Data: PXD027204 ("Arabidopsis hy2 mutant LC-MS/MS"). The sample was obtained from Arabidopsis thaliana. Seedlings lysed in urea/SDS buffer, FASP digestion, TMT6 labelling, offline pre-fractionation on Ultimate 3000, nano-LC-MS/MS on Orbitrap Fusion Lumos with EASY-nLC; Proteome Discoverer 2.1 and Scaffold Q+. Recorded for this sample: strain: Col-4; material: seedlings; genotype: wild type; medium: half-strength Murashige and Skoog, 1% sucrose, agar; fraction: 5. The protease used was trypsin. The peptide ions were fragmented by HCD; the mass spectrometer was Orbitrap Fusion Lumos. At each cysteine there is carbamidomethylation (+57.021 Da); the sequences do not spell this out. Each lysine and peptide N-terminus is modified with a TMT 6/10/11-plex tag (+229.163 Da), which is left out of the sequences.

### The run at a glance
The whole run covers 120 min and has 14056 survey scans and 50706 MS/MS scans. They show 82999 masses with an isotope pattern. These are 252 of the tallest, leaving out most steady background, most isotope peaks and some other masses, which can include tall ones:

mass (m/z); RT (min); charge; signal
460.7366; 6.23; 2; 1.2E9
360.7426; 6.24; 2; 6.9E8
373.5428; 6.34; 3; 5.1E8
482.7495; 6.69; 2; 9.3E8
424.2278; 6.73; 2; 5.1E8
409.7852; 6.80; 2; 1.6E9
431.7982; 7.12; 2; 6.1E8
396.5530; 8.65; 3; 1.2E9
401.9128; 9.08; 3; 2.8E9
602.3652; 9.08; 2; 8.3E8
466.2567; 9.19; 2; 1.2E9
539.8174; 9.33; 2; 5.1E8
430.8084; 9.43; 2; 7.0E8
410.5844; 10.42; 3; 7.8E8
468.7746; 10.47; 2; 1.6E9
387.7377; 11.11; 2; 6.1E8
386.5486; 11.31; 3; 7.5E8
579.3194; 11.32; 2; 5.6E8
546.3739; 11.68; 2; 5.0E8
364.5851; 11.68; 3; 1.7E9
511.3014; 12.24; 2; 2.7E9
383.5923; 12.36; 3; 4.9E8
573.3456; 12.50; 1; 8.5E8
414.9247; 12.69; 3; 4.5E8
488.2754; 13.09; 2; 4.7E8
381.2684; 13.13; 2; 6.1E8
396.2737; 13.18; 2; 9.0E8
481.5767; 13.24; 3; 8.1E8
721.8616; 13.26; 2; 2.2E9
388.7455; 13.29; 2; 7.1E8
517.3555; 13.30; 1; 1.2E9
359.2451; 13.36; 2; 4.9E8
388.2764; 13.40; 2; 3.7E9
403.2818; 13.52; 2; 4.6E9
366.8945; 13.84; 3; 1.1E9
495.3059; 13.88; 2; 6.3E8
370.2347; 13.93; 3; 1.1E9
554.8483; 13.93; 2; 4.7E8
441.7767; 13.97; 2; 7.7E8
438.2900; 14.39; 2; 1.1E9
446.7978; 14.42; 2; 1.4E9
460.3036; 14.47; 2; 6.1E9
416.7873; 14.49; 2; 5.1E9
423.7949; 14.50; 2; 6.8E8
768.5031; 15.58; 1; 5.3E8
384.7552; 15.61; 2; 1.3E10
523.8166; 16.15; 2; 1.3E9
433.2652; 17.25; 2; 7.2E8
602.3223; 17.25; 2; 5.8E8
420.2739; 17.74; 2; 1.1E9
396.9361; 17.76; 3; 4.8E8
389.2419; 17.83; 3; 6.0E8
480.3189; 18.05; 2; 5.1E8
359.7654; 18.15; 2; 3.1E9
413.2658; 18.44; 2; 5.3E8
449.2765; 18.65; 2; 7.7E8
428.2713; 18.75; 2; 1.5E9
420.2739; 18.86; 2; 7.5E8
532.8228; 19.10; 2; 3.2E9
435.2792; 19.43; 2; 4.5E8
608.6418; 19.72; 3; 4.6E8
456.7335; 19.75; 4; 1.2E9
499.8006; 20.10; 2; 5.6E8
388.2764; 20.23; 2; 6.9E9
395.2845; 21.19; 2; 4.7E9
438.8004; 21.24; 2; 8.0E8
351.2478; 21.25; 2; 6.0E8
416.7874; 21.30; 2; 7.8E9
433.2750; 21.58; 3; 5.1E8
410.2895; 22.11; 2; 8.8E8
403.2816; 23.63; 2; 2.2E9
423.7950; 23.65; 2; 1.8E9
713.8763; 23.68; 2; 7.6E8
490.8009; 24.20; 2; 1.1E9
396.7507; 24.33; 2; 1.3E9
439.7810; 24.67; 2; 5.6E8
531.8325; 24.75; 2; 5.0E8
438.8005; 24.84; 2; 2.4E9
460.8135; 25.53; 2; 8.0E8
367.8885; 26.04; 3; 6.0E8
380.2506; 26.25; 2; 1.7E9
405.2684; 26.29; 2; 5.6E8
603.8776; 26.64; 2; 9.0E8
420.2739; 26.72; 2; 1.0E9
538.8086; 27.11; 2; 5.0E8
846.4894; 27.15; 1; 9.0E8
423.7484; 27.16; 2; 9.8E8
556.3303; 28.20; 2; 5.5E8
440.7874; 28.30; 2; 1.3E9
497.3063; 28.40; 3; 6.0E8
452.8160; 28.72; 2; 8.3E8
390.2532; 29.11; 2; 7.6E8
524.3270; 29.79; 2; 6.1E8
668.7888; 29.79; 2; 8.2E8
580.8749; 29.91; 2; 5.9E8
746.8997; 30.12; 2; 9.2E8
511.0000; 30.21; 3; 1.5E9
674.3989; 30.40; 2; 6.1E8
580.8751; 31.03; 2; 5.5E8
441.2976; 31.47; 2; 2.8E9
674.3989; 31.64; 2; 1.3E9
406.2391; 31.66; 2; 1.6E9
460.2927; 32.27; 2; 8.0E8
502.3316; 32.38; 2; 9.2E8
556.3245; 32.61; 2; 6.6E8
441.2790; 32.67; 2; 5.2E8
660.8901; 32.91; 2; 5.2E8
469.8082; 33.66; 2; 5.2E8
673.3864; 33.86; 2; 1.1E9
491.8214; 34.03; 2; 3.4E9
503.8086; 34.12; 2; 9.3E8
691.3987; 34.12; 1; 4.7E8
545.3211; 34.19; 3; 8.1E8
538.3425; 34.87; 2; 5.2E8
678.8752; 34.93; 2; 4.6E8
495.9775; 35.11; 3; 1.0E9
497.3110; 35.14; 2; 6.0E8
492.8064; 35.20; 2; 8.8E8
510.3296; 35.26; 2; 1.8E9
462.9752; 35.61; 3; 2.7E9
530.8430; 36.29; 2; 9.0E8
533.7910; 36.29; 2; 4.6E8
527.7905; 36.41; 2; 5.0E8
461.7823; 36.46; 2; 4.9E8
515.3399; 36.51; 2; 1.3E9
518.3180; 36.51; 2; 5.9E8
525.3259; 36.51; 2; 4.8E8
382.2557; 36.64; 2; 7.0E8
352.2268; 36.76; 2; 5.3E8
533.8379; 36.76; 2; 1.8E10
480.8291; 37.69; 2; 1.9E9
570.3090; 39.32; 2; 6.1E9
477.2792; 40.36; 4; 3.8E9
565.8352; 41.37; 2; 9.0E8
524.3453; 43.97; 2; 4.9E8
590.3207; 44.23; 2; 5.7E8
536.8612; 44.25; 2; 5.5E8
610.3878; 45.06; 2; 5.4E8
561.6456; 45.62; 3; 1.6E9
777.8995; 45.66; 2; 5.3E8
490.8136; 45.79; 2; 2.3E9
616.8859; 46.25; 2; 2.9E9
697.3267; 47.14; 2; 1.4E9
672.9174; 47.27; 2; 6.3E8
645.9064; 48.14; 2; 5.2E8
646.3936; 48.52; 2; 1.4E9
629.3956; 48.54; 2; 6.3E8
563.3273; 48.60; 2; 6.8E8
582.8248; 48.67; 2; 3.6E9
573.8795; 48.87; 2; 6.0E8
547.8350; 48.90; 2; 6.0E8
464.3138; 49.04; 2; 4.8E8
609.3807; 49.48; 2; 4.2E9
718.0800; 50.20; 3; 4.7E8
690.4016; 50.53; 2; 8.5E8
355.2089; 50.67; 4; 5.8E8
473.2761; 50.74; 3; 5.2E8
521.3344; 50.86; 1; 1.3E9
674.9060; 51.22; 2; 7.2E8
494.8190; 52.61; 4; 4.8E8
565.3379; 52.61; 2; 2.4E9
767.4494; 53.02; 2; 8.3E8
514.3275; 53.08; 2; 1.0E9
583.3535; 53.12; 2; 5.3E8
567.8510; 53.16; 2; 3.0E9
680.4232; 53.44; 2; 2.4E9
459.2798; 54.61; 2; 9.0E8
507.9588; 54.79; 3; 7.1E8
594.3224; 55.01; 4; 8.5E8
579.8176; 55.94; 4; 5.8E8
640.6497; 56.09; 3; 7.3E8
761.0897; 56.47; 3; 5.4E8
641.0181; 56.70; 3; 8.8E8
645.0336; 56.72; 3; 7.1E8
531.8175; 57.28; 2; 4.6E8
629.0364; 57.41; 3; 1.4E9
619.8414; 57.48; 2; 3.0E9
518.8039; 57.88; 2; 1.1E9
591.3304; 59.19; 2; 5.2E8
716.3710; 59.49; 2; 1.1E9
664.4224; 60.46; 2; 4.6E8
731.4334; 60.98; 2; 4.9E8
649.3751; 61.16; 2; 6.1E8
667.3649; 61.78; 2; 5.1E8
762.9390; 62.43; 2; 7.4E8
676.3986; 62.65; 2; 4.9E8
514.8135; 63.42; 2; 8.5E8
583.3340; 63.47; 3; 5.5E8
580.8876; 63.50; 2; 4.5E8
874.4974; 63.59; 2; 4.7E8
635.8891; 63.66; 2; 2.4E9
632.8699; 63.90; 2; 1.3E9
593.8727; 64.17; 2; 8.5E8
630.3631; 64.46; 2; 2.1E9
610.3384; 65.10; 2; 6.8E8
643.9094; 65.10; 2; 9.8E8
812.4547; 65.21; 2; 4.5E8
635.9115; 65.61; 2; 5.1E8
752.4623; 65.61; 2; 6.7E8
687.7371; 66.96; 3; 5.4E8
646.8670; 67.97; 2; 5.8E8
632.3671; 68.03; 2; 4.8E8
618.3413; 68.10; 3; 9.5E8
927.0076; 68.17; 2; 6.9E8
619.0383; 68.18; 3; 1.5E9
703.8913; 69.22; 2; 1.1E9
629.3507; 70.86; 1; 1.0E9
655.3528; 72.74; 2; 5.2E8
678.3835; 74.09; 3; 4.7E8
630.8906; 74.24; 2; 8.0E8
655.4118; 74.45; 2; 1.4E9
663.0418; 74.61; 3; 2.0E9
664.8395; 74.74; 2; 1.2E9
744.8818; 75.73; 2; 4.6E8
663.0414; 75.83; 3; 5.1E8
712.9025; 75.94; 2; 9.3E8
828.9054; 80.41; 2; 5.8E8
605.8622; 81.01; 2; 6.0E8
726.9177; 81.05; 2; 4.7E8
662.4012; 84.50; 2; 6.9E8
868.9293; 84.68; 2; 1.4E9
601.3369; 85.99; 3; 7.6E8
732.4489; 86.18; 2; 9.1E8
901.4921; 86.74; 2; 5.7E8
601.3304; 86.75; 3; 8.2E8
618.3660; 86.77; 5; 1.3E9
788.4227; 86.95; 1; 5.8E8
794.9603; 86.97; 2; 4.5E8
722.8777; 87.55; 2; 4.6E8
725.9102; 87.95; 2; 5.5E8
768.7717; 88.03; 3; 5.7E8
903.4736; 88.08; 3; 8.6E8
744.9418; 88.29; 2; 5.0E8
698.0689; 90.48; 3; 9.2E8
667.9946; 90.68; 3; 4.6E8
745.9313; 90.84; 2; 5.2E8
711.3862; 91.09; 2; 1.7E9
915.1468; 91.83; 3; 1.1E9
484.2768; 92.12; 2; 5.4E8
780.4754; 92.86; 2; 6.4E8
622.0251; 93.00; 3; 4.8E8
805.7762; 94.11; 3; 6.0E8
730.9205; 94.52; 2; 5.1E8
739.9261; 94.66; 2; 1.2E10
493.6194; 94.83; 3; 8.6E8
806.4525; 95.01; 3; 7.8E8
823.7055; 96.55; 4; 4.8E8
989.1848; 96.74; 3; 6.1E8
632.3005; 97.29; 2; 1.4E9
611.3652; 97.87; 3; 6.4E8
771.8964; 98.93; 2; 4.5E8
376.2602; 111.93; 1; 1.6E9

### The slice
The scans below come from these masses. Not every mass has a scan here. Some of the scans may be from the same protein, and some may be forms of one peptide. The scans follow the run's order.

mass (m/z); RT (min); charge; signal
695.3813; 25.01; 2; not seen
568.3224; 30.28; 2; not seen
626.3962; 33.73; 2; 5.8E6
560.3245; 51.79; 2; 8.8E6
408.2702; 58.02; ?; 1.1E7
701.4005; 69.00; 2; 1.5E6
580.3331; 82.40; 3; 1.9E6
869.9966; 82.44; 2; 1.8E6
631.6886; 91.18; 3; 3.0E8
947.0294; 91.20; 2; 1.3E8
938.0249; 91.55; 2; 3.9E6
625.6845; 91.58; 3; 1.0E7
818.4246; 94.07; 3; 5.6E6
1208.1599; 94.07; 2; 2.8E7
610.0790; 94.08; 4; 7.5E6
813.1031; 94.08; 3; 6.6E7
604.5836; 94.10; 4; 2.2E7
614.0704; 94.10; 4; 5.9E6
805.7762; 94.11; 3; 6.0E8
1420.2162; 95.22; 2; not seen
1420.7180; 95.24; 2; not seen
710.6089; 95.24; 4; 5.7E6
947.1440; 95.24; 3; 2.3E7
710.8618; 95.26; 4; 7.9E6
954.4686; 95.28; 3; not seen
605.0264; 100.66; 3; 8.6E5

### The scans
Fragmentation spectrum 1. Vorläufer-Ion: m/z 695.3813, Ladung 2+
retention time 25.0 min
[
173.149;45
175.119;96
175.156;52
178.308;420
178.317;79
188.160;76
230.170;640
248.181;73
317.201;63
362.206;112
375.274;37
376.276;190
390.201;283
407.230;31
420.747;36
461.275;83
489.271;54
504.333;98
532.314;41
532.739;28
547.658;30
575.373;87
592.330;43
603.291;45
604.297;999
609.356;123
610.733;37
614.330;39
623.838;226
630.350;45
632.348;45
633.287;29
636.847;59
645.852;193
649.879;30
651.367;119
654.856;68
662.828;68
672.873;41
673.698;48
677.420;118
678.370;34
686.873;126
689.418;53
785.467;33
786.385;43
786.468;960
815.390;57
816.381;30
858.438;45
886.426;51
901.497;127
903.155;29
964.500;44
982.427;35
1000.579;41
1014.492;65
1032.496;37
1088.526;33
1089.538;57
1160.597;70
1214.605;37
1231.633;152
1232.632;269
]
Ions assigned: {"b3": 604.297, "y5": 786.468, "cleaved tag": 230.170, "b1": 390.201, "y1": 376.276, "y6": 901.497, "precursor-NH3++": 686.873, "a1": 362.206, "y2": 504.333, "y3": 575.373, "a2": 461.275, "b7": 1014.492, "b5": 815.390, "b2": 489.271, "y4": 689.418, "b6": 886.426, "a6": 858.438, "y7": 1000.579}
What it could be:
1. CVDPNAQK 99%
From: non-specific serine/threonine protein kinase (At4g02630, O22764)

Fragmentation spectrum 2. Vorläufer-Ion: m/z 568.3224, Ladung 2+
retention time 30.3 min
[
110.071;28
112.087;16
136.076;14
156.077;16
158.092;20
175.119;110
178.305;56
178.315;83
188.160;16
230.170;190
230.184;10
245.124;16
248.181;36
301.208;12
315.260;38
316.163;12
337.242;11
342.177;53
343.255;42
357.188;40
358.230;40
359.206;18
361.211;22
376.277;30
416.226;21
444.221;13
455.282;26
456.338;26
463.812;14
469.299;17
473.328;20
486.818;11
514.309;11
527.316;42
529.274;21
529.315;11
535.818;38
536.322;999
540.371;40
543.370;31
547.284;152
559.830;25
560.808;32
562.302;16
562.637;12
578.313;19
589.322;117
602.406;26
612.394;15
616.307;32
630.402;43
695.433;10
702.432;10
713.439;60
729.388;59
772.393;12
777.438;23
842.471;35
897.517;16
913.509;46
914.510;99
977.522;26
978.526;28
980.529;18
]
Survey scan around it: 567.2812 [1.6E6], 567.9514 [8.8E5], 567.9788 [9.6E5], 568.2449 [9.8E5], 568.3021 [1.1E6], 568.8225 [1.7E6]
Ions assigned: {"precursor-CH4SO++": 536.322, "cleaved tag": 230.170, "y1": 175.119, "b5-CH4SO": 713.439, "y7-CH4SO": 729.388, "y3-NH3": 342.177, "b4": 630.402, "b1": 343.255, "a1": 315.260, "y6-CH4SO": 616.307, "b3": 543.370, "b2": 456.338, "a4": 602.406, "b5": 777.438, "y5-CH4SO": 529.274, "y1-NH3": 158.092, "y3": 359.206, "y2-NH3": 245.124, "Imm-R-NH3": 112.087, "b4-H2O": 612.394}
What it could be:
1. LLSSM(ox)PSR 90%
From: Kinase family with ARM repeat domain-containing protein (CTEXP, F4II29)

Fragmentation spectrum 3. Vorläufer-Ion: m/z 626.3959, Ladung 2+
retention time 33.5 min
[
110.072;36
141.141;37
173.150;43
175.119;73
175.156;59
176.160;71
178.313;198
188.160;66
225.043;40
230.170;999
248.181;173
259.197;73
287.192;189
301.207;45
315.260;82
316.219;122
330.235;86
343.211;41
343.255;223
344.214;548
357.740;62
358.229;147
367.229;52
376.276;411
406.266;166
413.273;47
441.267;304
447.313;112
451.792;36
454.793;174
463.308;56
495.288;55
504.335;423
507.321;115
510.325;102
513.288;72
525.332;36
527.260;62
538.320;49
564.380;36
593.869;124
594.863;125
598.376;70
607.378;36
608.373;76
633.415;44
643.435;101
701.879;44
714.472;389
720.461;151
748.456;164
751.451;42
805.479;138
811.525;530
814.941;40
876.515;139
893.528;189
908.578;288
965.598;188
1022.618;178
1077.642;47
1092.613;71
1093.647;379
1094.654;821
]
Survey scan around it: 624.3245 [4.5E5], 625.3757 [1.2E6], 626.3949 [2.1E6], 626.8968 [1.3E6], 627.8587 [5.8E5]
Ions assigned: {"cleaved tag": 230.170, "b2": 344.214, "y6": 811.525, "y3": 504.335, "y1": 376.276, "y5": 714.472, "b3": 441.267, "y7": 908.578, "b1": 287.192, "y8": 965.598, "y7++": 454.793, "y6++": 406.266, "b6": 748.456, "a6": 720.461, "b8": 876.515, "b7": 805.479, "a2": 316.219, "y2": 447.313, "a4": 510.325, "a1": 259.197, "y5++": 357.740, "b4": 538.320, "a3": 413.273}
What it could be:
1. GGPPPIGAK 99%
From: hypothetical protein (At3g62730, A0A5S9XNW4)

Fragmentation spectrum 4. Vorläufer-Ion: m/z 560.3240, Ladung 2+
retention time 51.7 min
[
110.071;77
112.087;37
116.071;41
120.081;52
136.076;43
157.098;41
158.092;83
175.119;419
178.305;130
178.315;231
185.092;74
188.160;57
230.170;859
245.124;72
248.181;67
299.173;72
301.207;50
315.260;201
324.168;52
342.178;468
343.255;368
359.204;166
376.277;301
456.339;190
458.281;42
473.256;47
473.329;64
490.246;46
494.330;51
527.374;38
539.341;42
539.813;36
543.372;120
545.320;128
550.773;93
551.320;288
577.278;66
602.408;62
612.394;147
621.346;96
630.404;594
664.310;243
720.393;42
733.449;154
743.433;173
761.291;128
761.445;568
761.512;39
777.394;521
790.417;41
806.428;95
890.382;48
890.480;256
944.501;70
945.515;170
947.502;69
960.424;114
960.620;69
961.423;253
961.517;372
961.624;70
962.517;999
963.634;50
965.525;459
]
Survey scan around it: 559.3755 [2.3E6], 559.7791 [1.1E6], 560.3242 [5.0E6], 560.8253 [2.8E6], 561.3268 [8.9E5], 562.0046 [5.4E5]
Against scan 2, this peptide measures about 16.00 Da lighter. Shared peaks include scan 2's b1, b2, b3, b4, y1 and y3. Shifted by that mass: that scan's b5 to 761.445.
Ions assigned: {"cleaved tag": 230.170, "b4": 630.404, "b5": 761.445, "y7": 777.394, "y3-NH3": 342.178, "y1": 175.119, "b1": 343.255, "precursor-H2O++": 551.320, "y6": 664.310, "a1": 315.260, "b2": 456.339, "b5-H2O": 743.433, "y3": 359.204, "a5": 733.449, "b4-H2O": 612.394, "b3": 543.372, "y1-NH3": 158.092, "int. PS": 185.092, "y2-NH3": 245.124, "y5": 577.278, "a4": 602.408, "y4": 490.246, "int. PS-CO": 157.098, "Imm-R-NH3": 112.087}
What it could be:
1. LLSSMPSR 99%
From: Kinase family with ARM repeat domain-containing protein (CTEXP, F4II29)

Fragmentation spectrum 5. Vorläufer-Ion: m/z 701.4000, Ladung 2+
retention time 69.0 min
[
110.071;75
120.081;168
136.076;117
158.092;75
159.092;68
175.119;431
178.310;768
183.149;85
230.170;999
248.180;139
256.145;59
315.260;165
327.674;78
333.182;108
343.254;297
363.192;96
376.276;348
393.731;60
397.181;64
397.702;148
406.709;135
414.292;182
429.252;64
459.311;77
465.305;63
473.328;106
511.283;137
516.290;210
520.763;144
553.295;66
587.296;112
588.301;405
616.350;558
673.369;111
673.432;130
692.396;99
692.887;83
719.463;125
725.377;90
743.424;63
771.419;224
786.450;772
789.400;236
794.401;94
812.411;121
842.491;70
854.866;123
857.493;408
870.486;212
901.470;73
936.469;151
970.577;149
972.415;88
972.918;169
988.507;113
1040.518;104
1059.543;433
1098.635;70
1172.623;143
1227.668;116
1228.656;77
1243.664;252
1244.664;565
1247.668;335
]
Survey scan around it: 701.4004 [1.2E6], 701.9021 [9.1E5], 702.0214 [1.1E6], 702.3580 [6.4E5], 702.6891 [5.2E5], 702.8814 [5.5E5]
Ions assigned: {"cleaved tag": 230.170, "b6": 786.450, "b4": 616.350, "y10": 1059.543, "y1": 175.119, "b7": 857.493, "b1": 343.254, "b2": 414.292, "a1": 315.260, "b8": 970.577, "b10": 1227.668, "y9": 988.507, "y6": 673.369, "a3": 473.328, "precursor-H2O++": 692.396, "precursor-NH3++": 692.887, "y1-NH3": 158.092, "y8": 901.470, "b9": 1098.635, "y7++": 393.731}
What it could be:
1. LASDLGALQER 99%
From: ATP synthase subunit beta-1, mitochondrial (At5g08670, P83483) (or a close relative)

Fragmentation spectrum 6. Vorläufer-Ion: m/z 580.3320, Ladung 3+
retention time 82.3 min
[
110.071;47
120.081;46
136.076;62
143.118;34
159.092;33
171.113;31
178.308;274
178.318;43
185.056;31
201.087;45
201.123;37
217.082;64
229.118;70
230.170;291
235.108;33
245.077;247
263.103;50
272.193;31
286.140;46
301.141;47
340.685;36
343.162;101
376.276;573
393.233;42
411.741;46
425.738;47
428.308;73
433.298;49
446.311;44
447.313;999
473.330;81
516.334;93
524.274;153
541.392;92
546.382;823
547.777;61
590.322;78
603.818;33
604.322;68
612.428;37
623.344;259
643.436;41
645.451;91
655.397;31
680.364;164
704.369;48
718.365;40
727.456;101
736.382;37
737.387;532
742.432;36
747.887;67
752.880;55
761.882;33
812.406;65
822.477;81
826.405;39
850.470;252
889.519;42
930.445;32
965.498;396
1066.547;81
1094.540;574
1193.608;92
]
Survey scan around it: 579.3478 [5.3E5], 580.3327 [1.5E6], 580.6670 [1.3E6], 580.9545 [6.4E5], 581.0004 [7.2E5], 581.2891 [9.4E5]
Ions assigned: {"y2": 447.313, "y3": 546.382, "b8": 1094.540, "y1": 376.276, "b5": 737.387, "b7": 965.498, "cleaved tag": 230.170, "b3": 623.344, "b6": 850.470, "int. DE": 245.077, "b4": 680.364, "b2": 524.274, "int. GGID": 343.162, "b9": 1193.608, "y4": 645.451, "a6": 822.477, "a8": 1066.547, "int. ID": 229.118, "int. DE-CO": 217.082, "Imm-Y": 136.076, "int. GID": 286.140, "y6": 889.519, "b1": 393.233, "int. ID-CO": 201.123, "int. GI-CO": 143.118, "int. GI": 171.113}
What it could be:
1. YMVGGIDEVVAK 99%
From: ATP synthase subunit beta-1, mitochondrial (At5g08670, P83483) (or a close relative)

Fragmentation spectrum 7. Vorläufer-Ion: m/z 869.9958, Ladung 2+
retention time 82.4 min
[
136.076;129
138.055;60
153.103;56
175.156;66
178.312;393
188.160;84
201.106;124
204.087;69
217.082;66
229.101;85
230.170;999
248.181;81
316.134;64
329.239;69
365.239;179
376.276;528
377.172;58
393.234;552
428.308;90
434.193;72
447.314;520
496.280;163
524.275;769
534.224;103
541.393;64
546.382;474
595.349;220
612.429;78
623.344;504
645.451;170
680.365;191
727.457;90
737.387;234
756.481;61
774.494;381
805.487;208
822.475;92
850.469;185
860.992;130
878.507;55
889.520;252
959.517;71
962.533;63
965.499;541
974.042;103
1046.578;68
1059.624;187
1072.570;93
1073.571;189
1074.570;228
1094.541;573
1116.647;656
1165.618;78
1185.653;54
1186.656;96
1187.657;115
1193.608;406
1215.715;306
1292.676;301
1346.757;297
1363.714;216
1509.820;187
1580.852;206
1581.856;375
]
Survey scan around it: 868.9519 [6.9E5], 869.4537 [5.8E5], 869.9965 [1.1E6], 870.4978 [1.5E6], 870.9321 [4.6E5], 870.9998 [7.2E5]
Same neutral mass as scan 6, at another charge and at about the same time. Recurring here: that scan's b7, b8, b9, y1, y2, y3, y4 and y6.
Ions assigned: {"cleaved tag": 230.170, "b2": 524.275, "y9": 1116.647, "b8": 1094.541, "b1": 393.234, "b7": 965.499, "y1": 376.276, "y2": 447.314, "b3": 623.344, "y3": 546.382, "b9": 1193.608, "y5": 774.494, "y10": 1215.715, "b10": 1292.676, "y11": 1346.757, "y6": 889.520, "b5": 737.387, "a3": 595.349, "b11": 1363.714, "b4": 680.365, "y8": 1059.624, "b6": 850.469, "a1": 365.239, "y4": 645.451, "a2": 496.280, "precursor-H2O++": 860.992, "Imm-Y": 136.076, "a6": 822.475, "a9": 1165.618, "y5-H2O": 756.481}
What it could be:
1. YMVGGIDEVVAK 99%
From: ATP synthase subunit beta-1, mitochondrial (At5g08670, P83483) (or a close relative)

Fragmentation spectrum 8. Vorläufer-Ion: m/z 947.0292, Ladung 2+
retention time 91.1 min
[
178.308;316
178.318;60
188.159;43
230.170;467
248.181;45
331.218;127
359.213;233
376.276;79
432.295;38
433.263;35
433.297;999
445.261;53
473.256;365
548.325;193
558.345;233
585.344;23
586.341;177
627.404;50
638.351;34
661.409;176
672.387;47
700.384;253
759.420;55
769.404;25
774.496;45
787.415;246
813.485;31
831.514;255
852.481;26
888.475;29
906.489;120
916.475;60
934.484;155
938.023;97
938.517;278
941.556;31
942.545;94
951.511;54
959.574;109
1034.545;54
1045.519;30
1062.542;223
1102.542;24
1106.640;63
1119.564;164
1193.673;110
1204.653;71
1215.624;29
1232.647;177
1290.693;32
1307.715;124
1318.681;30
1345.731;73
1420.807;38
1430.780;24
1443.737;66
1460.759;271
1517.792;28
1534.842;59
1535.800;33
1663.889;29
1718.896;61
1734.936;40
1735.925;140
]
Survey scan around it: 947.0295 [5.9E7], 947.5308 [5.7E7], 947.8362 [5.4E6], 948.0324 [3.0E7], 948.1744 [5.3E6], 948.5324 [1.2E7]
Ions assigned: {"y2": 433.297, "cleaved tag": 230.170, "b2": 473.256, "precursor-NH3++": 938.517, "b11": 1460.759, "y6": 831.514, "b4": 700.384, "b5": 787.415, "b1": 359.213, "a3": 558.345, "b7": 1062.542, "y3": 548.325, "b9": 1232.647, "b3": 586.341, "y4": 661.409, "b8": 1119.564, "b6": 934.484, "a1": 331.218, "y10": 1307.715, "a6": 906.489, "y9": 1193.673, "y7": 959.574, "precursor-H2O++": 938.023, "y7-NH3": 942.545, "y1": 376.276, "b10": 1345.731, "a9": 1204.653, "b11-NH3": 1443.737, "y8": 1106.640, "b6-H2O": 916.475, "y12": 1534.842, "a5": 759.420, "a7": 1034.545, "a2": 445.261, "a4": 672.387, "y5": 774.496, "y11": 1420.807, "y10-NH3": 1290.693, "y7-H2O": 941.556, "b7-NH3": 1045.519, "b9-NH3": 1215.624, "b12": 1517.792, "b5-H2O": 769.404, "b8-NH3": 1102.542}
What it could be:
1. ENINSFQGLLDGK 99%
From: ATP synthase subunit beta-1, mitochondrial (At5g08670, P83483) (or a close relative)

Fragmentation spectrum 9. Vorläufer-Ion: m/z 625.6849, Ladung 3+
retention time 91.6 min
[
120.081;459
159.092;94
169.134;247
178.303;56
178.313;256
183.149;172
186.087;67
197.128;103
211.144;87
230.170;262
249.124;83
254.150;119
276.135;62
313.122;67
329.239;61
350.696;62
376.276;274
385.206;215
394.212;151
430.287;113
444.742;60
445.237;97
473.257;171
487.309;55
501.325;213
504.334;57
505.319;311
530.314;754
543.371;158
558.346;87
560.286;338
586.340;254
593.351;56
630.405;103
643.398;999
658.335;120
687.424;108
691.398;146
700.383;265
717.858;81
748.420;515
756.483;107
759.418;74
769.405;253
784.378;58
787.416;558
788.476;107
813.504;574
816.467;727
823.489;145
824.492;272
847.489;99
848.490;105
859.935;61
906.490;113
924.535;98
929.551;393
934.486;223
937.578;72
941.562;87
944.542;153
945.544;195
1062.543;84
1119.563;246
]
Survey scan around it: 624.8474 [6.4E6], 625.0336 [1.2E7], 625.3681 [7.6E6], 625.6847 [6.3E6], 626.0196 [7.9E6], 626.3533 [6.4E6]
Relative to scan 8, this peptide measures about 18.01 Da lighter. Recurring here: scan 8's b2, b3, b4, b5, b6, b7, b8 and y1. Moved by the same mass: that scan's y3 to 530.314, y4 to 643.398, y5 to 756.483, y6 to 813.504, y7 to 941.562.
Ions assigned: {"y4": 643.398, "y3": 530.314, "y6": 813.504, "b5": 787.416, "Imm-F": 120.081, "y1": 376.276, "b4": 700.383, "cleaved tag": 230.170, "b3": 586.340, "b5-H2O": 769.405, "b8": 1119.563, "b6": 934.486, "b2": 473.257, "a6": 906.490, "y5": 756.483, "y7-NH3": 924.535, "y7": 941.562, "a3": 558.346, "b7": 1062.543, "a5": 759.418, "int. QG": 186.087, "int. FQ": 276.135}
What it could be:
1. ENINSFQGLLD(-h2o)GK 90%
From: ATP synthase subunit beta-1, mitochondrial (At5g08670, P83483) (or a close relative)

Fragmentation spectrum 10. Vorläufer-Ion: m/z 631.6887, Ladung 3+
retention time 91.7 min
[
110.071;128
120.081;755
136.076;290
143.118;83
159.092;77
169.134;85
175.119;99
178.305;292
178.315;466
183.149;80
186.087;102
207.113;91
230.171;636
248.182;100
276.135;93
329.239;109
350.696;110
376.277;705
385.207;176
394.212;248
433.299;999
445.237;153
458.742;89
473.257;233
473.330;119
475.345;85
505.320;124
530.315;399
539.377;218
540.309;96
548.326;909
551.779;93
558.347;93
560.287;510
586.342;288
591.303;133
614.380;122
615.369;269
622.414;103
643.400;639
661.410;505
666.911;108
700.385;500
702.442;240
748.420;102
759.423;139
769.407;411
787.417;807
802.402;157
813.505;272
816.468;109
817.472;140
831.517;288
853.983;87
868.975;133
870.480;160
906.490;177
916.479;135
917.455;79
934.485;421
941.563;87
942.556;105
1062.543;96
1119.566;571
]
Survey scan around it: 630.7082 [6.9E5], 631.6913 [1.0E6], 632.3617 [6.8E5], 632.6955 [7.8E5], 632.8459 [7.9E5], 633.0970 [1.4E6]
The same neutral mass as scan 8, at another charge. The peaks in common include scan 8's b6, b7, b8, y1, y2, y3, y4 and y6.
Ions assigned: {"y2": 433.299, "y3": 548.326, "b5": 787.417, "Imm-F": 120.081, "y1": 376.277, "y4-H2O": 643.400, "cleaved tag": 230.171, "b8": 1119.566, "y4": 661.410, "b4": 700.385, "b6": 934.485, "b5-H2O": 769.407, "y3-H2O": 530.315, "b3": 586.342, "y6": 831.517, "y6-H2O": 813.505, "b2": 473.257, "a6": 906.490, "a5": 759.423, "b6-H2O": 916.479, "y7-NH3": 942.556, "int. QG": 186.087, "b7": 1062.543, "a3": 558.347, "int. FQ": 276.135, "y7-H2O": 941.563, "b6-NH3": 917.455}
What it could be:
1. ENINSFQGLLDGK 99%
From: ATP synthase subunit beta-1, mitochondrial (At5g08670, P83483) (or a close relative)

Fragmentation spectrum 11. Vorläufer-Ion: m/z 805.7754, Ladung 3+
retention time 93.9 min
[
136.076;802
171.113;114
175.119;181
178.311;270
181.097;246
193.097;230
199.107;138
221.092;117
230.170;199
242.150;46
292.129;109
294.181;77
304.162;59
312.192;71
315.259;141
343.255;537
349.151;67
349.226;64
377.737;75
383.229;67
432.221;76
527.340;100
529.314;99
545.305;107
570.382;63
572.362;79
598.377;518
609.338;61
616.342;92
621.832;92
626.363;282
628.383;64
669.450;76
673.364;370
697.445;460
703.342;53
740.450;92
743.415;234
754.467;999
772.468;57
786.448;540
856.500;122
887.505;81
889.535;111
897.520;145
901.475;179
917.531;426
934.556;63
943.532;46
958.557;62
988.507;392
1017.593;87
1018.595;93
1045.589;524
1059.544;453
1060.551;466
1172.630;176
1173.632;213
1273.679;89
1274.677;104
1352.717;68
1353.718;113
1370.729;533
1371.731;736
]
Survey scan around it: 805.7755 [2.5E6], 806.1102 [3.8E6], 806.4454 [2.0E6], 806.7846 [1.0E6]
Relative to scan 5, this peptide measures about 1013.52 Da heavier. The peaks in common include scan 5's b1, y1, y6, y8, y9 and y10.
Ions assigned: {"b6": 754.467, "Imm-Y": 136.076, "y13 isotope": 1371.731, "y7": 786.448, "b1": 343.255, "y13": 1370.729, "b8": 1045.589, "b4": 598.377, "y10 isotope": 1060.551, "b5": 697.445, "y10": 1059.544, "b7": 917.531, "y9": 988.507, "y6": 673.364, "int. PT-H2O": 181.097, "int. GY-CO": 193.097, "y11 isotope": 1173.632, "cleaved tag": 230.170, "y1": 175.119, "y8": 901.475, "y11": 1172.630, "a1": 315.259, "int. PT": 199.107, "int. GY": 221.092, "int. AV": 171.113, "a7": 889.535, "int. YQ": 292.129, "y4": 545.305, "y12 isotope": 1274.677, "b3": 527.340, "a8 isotope": 1018.595, "y5": 616.342, "y12": 1273.679, "a8": 1017.593, "int. PTL-H2O": 294.181, "y3": 432.221, "a5": 669.450, "int. PTL": 312.192, "y13-H2O": 1352.717, "int. PTLA": 383.229, "int. GYQ": 349.151, "a4": 570.382, "y2": 304.162, "int. LQ": 242.150}
What it could be:
1. IPSAVGYQPTLASDLGALQER 99%
From: ATP synthase subunit beta-1, mitochondrial (At5g08670, P83483) (or a close relative)

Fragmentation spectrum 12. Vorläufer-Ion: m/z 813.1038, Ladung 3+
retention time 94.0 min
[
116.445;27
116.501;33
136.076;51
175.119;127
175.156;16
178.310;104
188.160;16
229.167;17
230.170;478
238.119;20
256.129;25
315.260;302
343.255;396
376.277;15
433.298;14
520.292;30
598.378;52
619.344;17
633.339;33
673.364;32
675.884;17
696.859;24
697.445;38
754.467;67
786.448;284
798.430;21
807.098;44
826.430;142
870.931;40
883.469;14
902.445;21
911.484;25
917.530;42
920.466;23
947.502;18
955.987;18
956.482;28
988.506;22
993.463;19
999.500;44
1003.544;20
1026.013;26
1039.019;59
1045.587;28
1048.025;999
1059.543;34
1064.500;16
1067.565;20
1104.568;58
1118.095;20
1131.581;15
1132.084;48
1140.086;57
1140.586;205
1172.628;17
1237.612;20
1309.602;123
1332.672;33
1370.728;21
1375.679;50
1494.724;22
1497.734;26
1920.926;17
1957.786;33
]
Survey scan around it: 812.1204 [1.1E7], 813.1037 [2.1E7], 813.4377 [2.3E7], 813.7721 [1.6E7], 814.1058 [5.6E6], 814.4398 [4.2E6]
Ions assigned: none made
What it could be: no peptide assigned

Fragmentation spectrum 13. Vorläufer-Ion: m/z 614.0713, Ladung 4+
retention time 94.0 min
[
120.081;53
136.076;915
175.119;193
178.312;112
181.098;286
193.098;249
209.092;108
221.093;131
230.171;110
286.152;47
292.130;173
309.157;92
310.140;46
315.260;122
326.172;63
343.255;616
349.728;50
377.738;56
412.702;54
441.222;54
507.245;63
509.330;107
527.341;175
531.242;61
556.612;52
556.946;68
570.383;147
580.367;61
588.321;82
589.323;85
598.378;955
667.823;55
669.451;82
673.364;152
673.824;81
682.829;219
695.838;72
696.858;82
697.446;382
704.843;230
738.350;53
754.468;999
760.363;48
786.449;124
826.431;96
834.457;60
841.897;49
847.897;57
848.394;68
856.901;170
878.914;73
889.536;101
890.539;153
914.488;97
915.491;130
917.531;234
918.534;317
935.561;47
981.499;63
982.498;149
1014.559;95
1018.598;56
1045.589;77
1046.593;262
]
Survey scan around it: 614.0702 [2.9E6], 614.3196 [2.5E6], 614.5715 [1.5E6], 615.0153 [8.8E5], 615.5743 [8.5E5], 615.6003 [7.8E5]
Against scan 11, this peptide measures about 37.95 Da heavier. Recurring here: scan 11's b4, b5, b6, b7, b8, y1, y6 and y7.
Ions assigned: {"b6": 754.468, "b4": 598.378, "Imm-Y": 136.076, "b1": 343.255, "b5": 697.446, "int. GY-CO": 193.098, "b7": 917.531, "y13++": 704.843, "y1": 175.119, "b3": 527.341, "int. YQ": 292.130, "y6": 673.364, "a4": 570.383, "int. GY": 221.093, "y7": 786.449, "a1": 315.260, "cleaved tag": 230.171, "b3-H2O": 509.330, "a7": 889.536, "a5": 669.451, "b8": 1045.589, "y16++": 878.914, "y13-H2O++": 695.838, "b4-H2O": 580.367, "y15-NH3++": 841.897, "y14-NH3++": 760.363, "y2-H2O": 286.152}
What it could be:
1. IPSAVGYQPTLASDLGALQER plus a calcium ion in place of two protons (+37.947 Da), site not determined 90%
From: ATP synthase subunit beta-1, mitochondrial (At5g08670, P83483) (or a close relative)

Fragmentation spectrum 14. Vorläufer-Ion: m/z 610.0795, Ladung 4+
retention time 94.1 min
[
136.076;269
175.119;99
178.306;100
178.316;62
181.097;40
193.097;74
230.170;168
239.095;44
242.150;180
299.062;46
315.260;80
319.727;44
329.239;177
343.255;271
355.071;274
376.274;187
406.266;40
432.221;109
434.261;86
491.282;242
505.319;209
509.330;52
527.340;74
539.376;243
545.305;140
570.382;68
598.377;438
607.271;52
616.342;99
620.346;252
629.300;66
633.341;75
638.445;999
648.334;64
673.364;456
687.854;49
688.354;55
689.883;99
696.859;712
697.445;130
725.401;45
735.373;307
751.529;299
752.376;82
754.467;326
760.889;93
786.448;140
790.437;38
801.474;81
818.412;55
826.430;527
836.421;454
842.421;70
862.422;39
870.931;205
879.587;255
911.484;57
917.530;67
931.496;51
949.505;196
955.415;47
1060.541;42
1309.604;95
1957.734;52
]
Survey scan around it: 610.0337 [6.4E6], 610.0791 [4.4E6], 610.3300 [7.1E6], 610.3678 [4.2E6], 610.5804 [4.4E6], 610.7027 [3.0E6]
Relative to scan 11, this peptide measures about 21.98 Da heavier. The peaks in common include that scan's b6, b7, y1, y3, y4, y5, y6 and y7.
Ions assigned: {"y13++": 696.859, "y6": 673.364, "b4": 598.377, "b6": 754.467, "b1": 343.255, "Imm-Y": 136.076, "y16++": 870.931, "int. LGA": 242.150, "cleaved tag": 230.170, "y4": 545.305, "y7": 786.448, "b5": 697.445, "y3": 432.221, "y5": 616.342, "y1": 175.119, "y14++": 760.889, "y14-NH3++": 752.376, "a1": 315.260, "b3": 527.340, "y15++": 842.421, "a4": 570.382, "b7": 917.530, "y12++": 648.334, "y13-H2O++ isotope": 688.354, "b3-H2O": 509.330, "int. PTLASD(na)": 607.271, "y13-H2O++": 687.854, "y16-NH3++": 862.422}
What it could be:
1. IPSAVGYQPTLASDLGALQER and a sodium ion in place of a proton (+21.982 Da), position not fixed by the fragments 90%
From: ATP synthase subunit beta-1, mitochondrial (At5g08670, P83483) (or a close relative)

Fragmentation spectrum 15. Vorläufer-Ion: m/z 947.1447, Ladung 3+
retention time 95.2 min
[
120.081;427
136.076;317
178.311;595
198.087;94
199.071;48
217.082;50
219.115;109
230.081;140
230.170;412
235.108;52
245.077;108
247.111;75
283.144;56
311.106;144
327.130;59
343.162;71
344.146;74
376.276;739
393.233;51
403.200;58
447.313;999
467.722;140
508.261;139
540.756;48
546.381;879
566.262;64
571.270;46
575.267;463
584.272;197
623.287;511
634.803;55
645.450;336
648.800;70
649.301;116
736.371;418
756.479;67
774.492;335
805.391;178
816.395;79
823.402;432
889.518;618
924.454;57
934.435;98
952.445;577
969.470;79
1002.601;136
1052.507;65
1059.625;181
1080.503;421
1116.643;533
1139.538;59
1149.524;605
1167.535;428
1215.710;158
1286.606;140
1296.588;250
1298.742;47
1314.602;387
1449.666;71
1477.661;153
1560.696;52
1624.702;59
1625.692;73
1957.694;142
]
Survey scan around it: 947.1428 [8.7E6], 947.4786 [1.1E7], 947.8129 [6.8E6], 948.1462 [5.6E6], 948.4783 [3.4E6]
Relative to scan 7, this peptide measures about 1100.44 Da heavier. The peaks in common include that scan's y2, y3, y4, y5, y6, y8, y9 and y10. Shifted by that mass: that scan's b2 to 1624.702 (b11 here).
Ions assigned: {"y2": 447.313, "y3": 546.381, "y1": 376.276, "y6": 889.518, "b8-H2O": 1149.524, "b6": 952.445, "y9": 1116.643, "b3": 623.287, "b5": 823.402, "b8": 1167.535, "Imm-F": 120.081, "b7": 1080.503, "b4": 736.371, "cleaved tag": 230.170, "b9": 1314.602, "y4": 645.450, "y5": 774.492, "Imm-Y": 136.076, "b9-H2O": 1296.588, "y8": 1059.625, "b5-H2O": 805.391, "y10": 1215.710, "b10": 1477.661, "int. YM(ox)": 311.106, "a9": 1286.606, "b2": 508.261, "y7": 1002.601, "int. M(ox)V-CO": 219.115, "int. DE": 245.077, "b6-H2O": 934.435, "y20+++": 816.395, "int. M(ox)V": 247.111, "int. DDL": 344.146, "b11 isotope": 1625.692, "a10": 1449.666, "int. GGID": 343.162, "y5-H2O": 756.479, "a7": 1052.507, "a8": 1139.538, "b11": 1624.702, "a6": 924.454, "b11-CH4SO": 1560.696, "int. SF": 235.108, "b1": 393.233, "int. SE": 217.082, "int. SE-H2O": 199.071, "y11-CH4SO": 1298.742}
What it could be:
1. YDDLSEQSFYM(ox)VGGIDEVVAK 99%
From: ATP synthase subunit beta-1, mitochondrial (At5g08670, P83483) (or a close relative)

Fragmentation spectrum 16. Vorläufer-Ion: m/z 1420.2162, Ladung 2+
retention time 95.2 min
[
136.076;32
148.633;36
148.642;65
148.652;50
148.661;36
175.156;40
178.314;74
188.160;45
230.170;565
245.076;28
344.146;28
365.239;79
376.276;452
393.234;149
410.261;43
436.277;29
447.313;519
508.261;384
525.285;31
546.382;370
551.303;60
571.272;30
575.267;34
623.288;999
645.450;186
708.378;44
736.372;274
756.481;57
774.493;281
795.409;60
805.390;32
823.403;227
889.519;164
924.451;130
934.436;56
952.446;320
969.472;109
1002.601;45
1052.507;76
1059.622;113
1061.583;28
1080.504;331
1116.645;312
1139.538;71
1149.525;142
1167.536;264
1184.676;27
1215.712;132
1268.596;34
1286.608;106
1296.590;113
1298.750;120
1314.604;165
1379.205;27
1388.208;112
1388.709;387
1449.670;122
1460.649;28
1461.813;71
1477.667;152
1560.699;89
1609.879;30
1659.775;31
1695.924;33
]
The same neutral mass as scan 15, at another charge and at about the same time. Shared peaks include scan 15's y3, y4, y5, y6, y7, y8, y9 and y10.
Ions assigned: {"b3": 623.288, "cleaved tag": 230.170, "y2": 447.313, "y1": 376.276, "b2": 508.261, "y3": 546.382, "b7": 1080.504, "b6": 952.446, "y9": 1116.645, "y5": 774.493, "b4": 736.372, "b8": 1167.536, "b5": 823.403, "y4": 645.450, "b9": 1314.604, "y6": 889.519, "b10": 1477.667, "b1": 393.234, "b8-H2O": 1149.525, "y10": 1215.712, "a6": 924.451, "a10": 1449.670, "y11-CH4SO": 1298.750, "b9-H2O": 1296.590, "y8": 1059.622, "precursor-CH4SO++": 1388.208, "a9": 1286.608, "b11-CH4SO": 1560.699, "a1": 365.239, "a7": 1052.507, "y12-CH4SO": 1461.813, "a8": 1139.538, "a5": 795.409, "y5-H2O": 756.481, "b6-H2O": 934.436, "y7": 1002.601, "a4": 708.378, "y14-CH4SO": 1695.924, "b5-H2O": 805.390, "Imm-Y": 136.076, "b12-CH4SO": 1659.775, "int. DE": 245.076, "int. DDL": 344.146, "b10-NH3": 1460.649}
What it could be:
1. YDDLSEQSFYM(ox)VGGIDEVVAK 99%
From: ATP synthase subunit beta-1, mitochondrial (At5g08670, P83483) (or a close relative)

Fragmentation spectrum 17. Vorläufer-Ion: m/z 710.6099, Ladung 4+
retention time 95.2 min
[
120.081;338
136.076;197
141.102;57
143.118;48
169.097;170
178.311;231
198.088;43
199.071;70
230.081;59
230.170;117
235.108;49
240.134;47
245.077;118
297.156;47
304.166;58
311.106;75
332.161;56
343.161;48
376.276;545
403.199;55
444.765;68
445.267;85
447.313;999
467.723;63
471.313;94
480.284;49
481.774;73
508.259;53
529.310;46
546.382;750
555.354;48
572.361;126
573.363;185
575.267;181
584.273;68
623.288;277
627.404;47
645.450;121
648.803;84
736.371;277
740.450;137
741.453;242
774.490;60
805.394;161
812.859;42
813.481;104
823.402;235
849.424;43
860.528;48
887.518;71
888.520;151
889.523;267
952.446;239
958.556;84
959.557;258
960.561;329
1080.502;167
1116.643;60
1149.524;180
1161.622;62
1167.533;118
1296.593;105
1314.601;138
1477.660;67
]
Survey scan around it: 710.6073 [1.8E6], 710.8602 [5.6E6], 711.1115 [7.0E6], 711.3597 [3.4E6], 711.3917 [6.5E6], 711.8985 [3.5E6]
The same neutral mass as scan 15, at another charge and at about the same time. Shared peaks include scan 15's b10, y1, y2, y3, y4, y5, y6 and y9.
Ions assigned: {"y2": 447.313, "y3": 546.382, "y1": 376.276, "Imm-F": 120.081, "b3": 623.288, "b4": 736.371, "y6": 889.523, "b6": 952.446, "b5": 823.402, "Imm-Y": 136.076, "b8-H2O": 1149.524, "b7": 1080.502, "b5-H2O": 805.394, "b9": 1314.601, "y4": 645.450, "int. DE": 245.077, "b8": 1167.533, "cleaved tag": 230.170, "b9-H2O": 1296.593, "y6++": 445.267, "int. YM(ox)": 311.106, "b10": 1477.660, "y5": 774.490, "y9": 1116.643, "b2": 508.259, "int. SF": 235.108, "int. GGID": 343.161}
What it could be:
1. YDDLSEQSFYM(ox)VGGIDEVVAK 99%
From: ATP synthase subunit beta-1, mitochondrial (At5g08670, P83483) (or a close relative)

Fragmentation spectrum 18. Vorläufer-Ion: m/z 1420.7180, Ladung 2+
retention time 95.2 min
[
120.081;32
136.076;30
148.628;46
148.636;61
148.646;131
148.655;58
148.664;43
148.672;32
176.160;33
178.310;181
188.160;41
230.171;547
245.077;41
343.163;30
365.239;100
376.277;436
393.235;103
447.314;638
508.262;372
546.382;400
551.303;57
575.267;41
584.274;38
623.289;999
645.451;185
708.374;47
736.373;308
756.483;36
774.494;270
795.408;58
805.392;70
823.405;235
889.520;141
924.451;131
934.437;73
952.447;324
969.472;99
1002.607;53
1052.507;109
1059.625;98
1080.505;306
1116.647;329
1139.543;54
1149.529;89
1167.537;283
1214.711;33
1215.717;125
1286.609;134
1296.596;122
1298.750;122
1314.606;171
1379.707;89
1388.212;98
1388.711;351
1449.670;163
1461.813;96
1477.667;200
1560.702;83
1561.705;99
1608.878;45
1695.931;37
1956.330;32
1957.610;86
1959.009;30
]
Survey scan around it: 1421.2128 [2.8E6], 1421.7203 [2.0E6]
Ions assigned: {"b3": 623.289, "y2": 447.314, "cleaved tag": 230.171, "y1": 376.277, "y3": 546.382, "b2": 508.262, "precursor-CH4SO++ isotope": 1388.711, "y9": 1116.647, "b6": 952.447, "b4": 736.373, "b7": 1080.505, "b8": 1167.537, "y5": 774.494, "b5": 823.405, "b10": 1477.667, "y4": 645.451, "b9": 1314.606, "a10": 1449.670, "y6": 889.520, "a9": 1286.609, "a6": 924.451, "y10": 1215.717, "b9-H2O": 1296.596, "y11-CH4SO": 1298.750, "a7": 1052.507, "b1": 393.235, "a1": 365.239, "b11-CH4SO isotope": 1561.705, "precursor-CH4SO++": 1388.212, "y8": 1059.625, "y12-CH4SO": 1461.813, "b8-H2O": 1149.529, "b11-CH4SO": 1560.702, "b6-H2O": 934.437, "b5-H2O": 805.392, "a5": 795.408, "a8": 1139.543, "y7": 1002.607, "a4": 708.374, "y13-CH4SO": 1608.878, "int. DE": 245.077, "y5-H2O": 756.483, "Imm-F": 120.081, "int. GGID": 343.163, "Imm-Y": 136.076}
What it could be:
1. YDDLSEQSFYM(ox)VGGIDEVVAK picked at isotope +1 99%
From: ATP synthase subunit beta-1, mitochondrial (At5g08670, P83483) (or a close relative)

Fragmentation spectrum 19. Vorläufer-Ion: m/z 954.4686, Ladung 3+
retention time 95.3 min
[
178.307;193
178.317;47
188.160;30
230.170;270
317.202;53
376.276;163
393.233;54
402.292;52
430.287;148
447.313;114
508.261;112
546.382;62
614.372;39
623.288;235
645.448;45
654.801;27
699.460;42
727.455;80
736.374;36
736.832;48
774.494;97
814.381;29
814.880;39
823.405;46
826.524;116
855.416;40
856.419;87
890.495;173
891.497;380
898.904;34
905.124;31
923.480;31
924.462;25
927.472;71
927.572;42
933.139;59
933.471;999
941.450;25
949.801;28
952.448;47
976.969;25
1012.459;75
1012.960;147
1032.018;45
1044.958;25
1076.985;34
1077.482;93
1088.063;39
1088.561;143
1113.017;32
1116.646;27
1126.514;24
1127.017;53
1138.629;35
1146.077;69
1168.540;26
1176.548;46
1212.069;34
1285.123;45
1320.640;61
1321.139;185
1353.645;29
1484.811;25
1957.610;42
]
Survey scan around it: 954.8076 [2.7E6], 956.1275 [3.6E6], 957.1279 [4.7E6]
Relative to scan 16, the neutral mass is about 21.97 Da heavier. Shared peaks include scan 16's b4, b5, b6, y1, y2, y3, y4 and y5. Shifted by that mass: scan 16's y9 to 1138.629.
Ions assigned: {"cleaved tag": 230.170, "b3": 623.288, "y1": 376.276, "y2-NH3": 430.287, "y2": 447.313, "b2": 508.261, "y5": 774.494, "y3": 546.382, "precursor-CH4SO+++": 933.139, "b1": 393.233, "b6": 952.448, "b5": 823.405, "y4": 645.448, "b4": 736.374, "y9": 1138.629}
What it could be:
1. YDDLSEQSFYM(ox)VGGIDEVVAK, carrying a sodium ion in place of a proton (+21.982 Da) at an undetermined site 90%
From: ATP synthase subunit beta-1, mitochondrial (At5g08670, P83483) (or a close relative)

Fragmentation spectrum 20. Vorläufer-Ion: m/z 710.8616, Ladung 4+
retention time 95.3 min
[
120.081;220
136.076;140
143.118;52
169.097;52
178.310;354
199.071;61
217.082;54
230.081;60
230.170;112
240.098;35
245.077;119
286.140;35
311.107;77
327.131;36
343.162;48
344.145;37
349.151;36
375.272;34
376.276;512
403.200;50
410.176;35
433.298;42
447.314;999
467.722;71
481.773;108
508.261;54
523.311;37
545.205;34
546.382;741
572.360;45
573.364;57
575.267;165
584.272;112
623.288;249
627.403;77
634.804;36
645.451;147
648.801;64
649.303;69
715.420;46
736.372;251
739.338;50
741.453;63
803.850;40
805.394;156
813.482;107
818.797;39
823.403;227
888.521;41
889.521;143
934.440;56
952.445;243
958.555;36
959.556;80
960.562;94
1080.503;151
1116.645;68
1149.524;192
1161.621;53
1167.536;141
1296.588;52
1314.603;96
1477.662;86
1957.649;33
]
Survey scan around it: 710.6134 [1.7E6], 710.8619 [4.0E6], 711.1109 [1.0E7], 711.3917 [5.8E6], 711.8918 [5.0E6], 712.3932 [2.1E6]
Ions assigned: {"y2": 447.314, "y3": 546.382, "y1": 376.276, "b4": 736.372, "b3": 623.288, "b6": 952.445, "b5": 823.403, "Imm-F": 120.081, "b8-H2O": 1149.524, "b5-H2O": 805.394, "b7": 1080.503, "y4": 645.451, "y6": 889.521, "b8": 1167.536, "Imm-Y": 136.076, "int. DE": 245.077, "cleaved tag": 230.170, "b9": 1314.603, "b10": 1477.662, "int. YM(ox)": 311.107, "y9": 1116.645, "int. SE-H2O": 199.071, "b6-H2O": 934.440, "b2": 508.261, "int. SE": 217.082, "b9-H2O": 1296.588, "int. GGID": 343.162, "int. DDL": 344.145, "int. YM(ox)V": 410.176, "int. GID": 286.140, "int. SFYM(ox)": 545.205}
What it could be:
1. YDDLSEQSFYM(ox)VGGIDEVVAK picked at isotope +1 99%
From: ATP synthase subunit beta-1, mitochondrial (At5g08670, P83483) (or a close relative)

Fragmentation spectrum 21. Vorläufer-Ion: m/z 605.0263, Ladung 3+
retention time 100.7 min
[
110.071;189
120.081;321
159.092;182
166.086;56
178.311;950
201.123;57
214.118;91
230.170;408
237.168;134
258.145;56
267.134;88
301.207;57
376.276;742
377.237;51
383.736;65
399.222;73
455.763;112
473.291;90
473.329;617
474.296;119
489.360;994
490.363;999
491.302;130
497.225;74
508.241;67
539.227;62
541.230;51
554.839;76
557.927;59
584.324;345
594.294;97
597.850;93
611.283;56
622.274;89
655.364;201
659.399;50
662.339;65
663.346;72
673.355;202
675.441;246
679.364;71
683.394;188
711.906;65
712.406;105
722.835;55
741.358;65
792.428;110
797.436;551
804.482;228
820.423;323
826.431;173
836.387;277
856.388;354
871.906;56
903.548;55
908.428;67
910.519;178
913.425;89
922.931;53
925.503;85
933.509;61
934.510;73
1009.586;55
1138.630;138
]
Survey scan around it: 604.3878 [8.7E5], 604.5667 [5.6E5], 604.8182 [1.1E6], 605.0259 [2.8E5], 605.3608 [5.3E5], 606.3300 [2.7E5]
Ions assigned: {"y2": 489.360, "y1": 376.276, "b6": 797.436, "cleaved tag": 230.170, "b4": 584.324, "y3": 675.441, "y4": 804.482, "b5": 683.394, "Imm-W": 159.092, "b7": 910.519, "b9": 1138.630, "b1": 301.207, "y5": 903.548, "b8": 1009.586}
What it could be:
1. APGEVNLVEWLK 99%
From: non-specific serine/threonine protein kinase (At4g02630, O22764)

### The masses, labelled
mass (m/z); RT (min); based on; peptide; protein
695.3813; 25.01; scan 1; CVDPNAQK; non-specific serine/threonine protein kinase (O22764)
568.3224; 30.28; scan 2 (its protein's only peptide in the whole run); LLSSM(ox)PSR; CTEXP (rests on one peptide)
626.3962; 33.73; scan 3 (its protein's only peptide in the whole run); GGPPPIGAK; hypothetical protein (A0A5S9XNW4) (rests on one peptide)
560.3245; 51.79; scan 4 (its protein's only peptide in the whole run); LLSSMPSR; CTEXP (rests on one peptide)
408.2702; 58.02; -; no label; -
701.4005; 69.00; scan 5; LASDLGALQER; At5g08670 (or a close relative)
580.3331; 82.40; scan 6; YMVGGIDEVVAK; At5g08670 (or a close relative)
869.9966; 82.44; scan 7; YMVGGIDEVVAK; At5g08670 (or a close relative)
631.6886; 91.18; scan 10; ENINSFQGLLDGK; At5g08670 (or a close relative)
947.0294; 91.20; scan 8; ENINSFQGLLDGK; At5g08670 (or a close relative)
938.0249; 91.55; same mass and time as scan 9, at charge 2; ENINSFQGLLD(-h2o)GK; At5g08670 (or a close relative)
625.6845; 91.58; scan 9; ENINSFQGLLD(-h2o)GK; At5g08670 (or a close relative)
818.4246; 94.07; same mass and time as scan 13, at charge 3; IPSAVGYQPTLASDLGALQER, carrying a calcium ion in place of two protons (+37.947 Da) at an undetermined site; At5g08670 (or a close relative)
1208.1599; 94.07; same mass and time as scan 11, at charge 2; IPSAVGYQPTLASDLGALQER; At5g08670 (or a close relative)
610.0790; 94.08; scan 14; IPSAVGYQPTLASDLGALQER with a sodium ion in place of a proton (+21.982 Da) (unlocalised); At5g08670 (or a close relative)
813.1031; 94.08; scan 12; no label; -
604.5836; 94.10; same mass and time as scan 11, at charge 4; IPSAVGYQPTLASDLGALQER; At5g08670 (or a close relative)
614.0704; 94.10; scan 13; IPSAVGYQPTLASDLGALQER with a calcium ion in place of two protons (+37.947 Da); the site is not settled; At5g08670 (or a close relative)
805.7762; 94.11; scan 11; IPSAVGYQPTLASDLGALQER; At5g08670 (or a close relative)
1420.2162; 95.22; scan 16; YDDLSEQSFYM(ox)VGGIDEVVAK; At5g08670 (or a close relative)
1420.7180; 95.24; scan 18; YDDLSEQSFYM(ox)VGGIDEVVAK picked at isotope +1; At5g08670 (or a close relative)
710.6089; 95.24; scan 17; YDDLSEQSFYM(ox)VGGIDEVVAK; At5g08670 (or a close relative)
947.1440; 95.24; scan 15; YDDLSEQSFYM(ox)VGGIDEVVAK; At5g08670 (or a close relative)
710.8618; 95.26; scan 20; YDDLSEQSFYM(ox)VGGIDEVVAK picked at isotope +1; At5g08670 (or a close relative)
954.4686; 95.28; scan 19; YDDLSEQSFYM(ox)VGGIDEVVAK with a sodium ion in place of a proton (+21.982 Da) (unlocalised); At5g08670 (or a close relative)
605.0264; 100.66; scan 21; APGEVNLVEWLK; non-specific serine/threonine protein kinase (O22764)

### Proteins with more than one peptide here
- Scans 1 and 21: 2 peptides of non-specific serine/threonine protein kinase (At4g02630, O22764). These scans cover residues 370-381 and 416-423 of its 492 residues.
- Scans 5, 6, 7, 8, 9, 10, 11, 13, 14, 15, 16, 17, 18, 19 and 20: 5 peptides of ATP synthase subunit beta-1, mitochondrial (At5g08670, P83483). These scans cover residues 352-372 and 513-546 of its 556 residues. Each could also come from a close relative.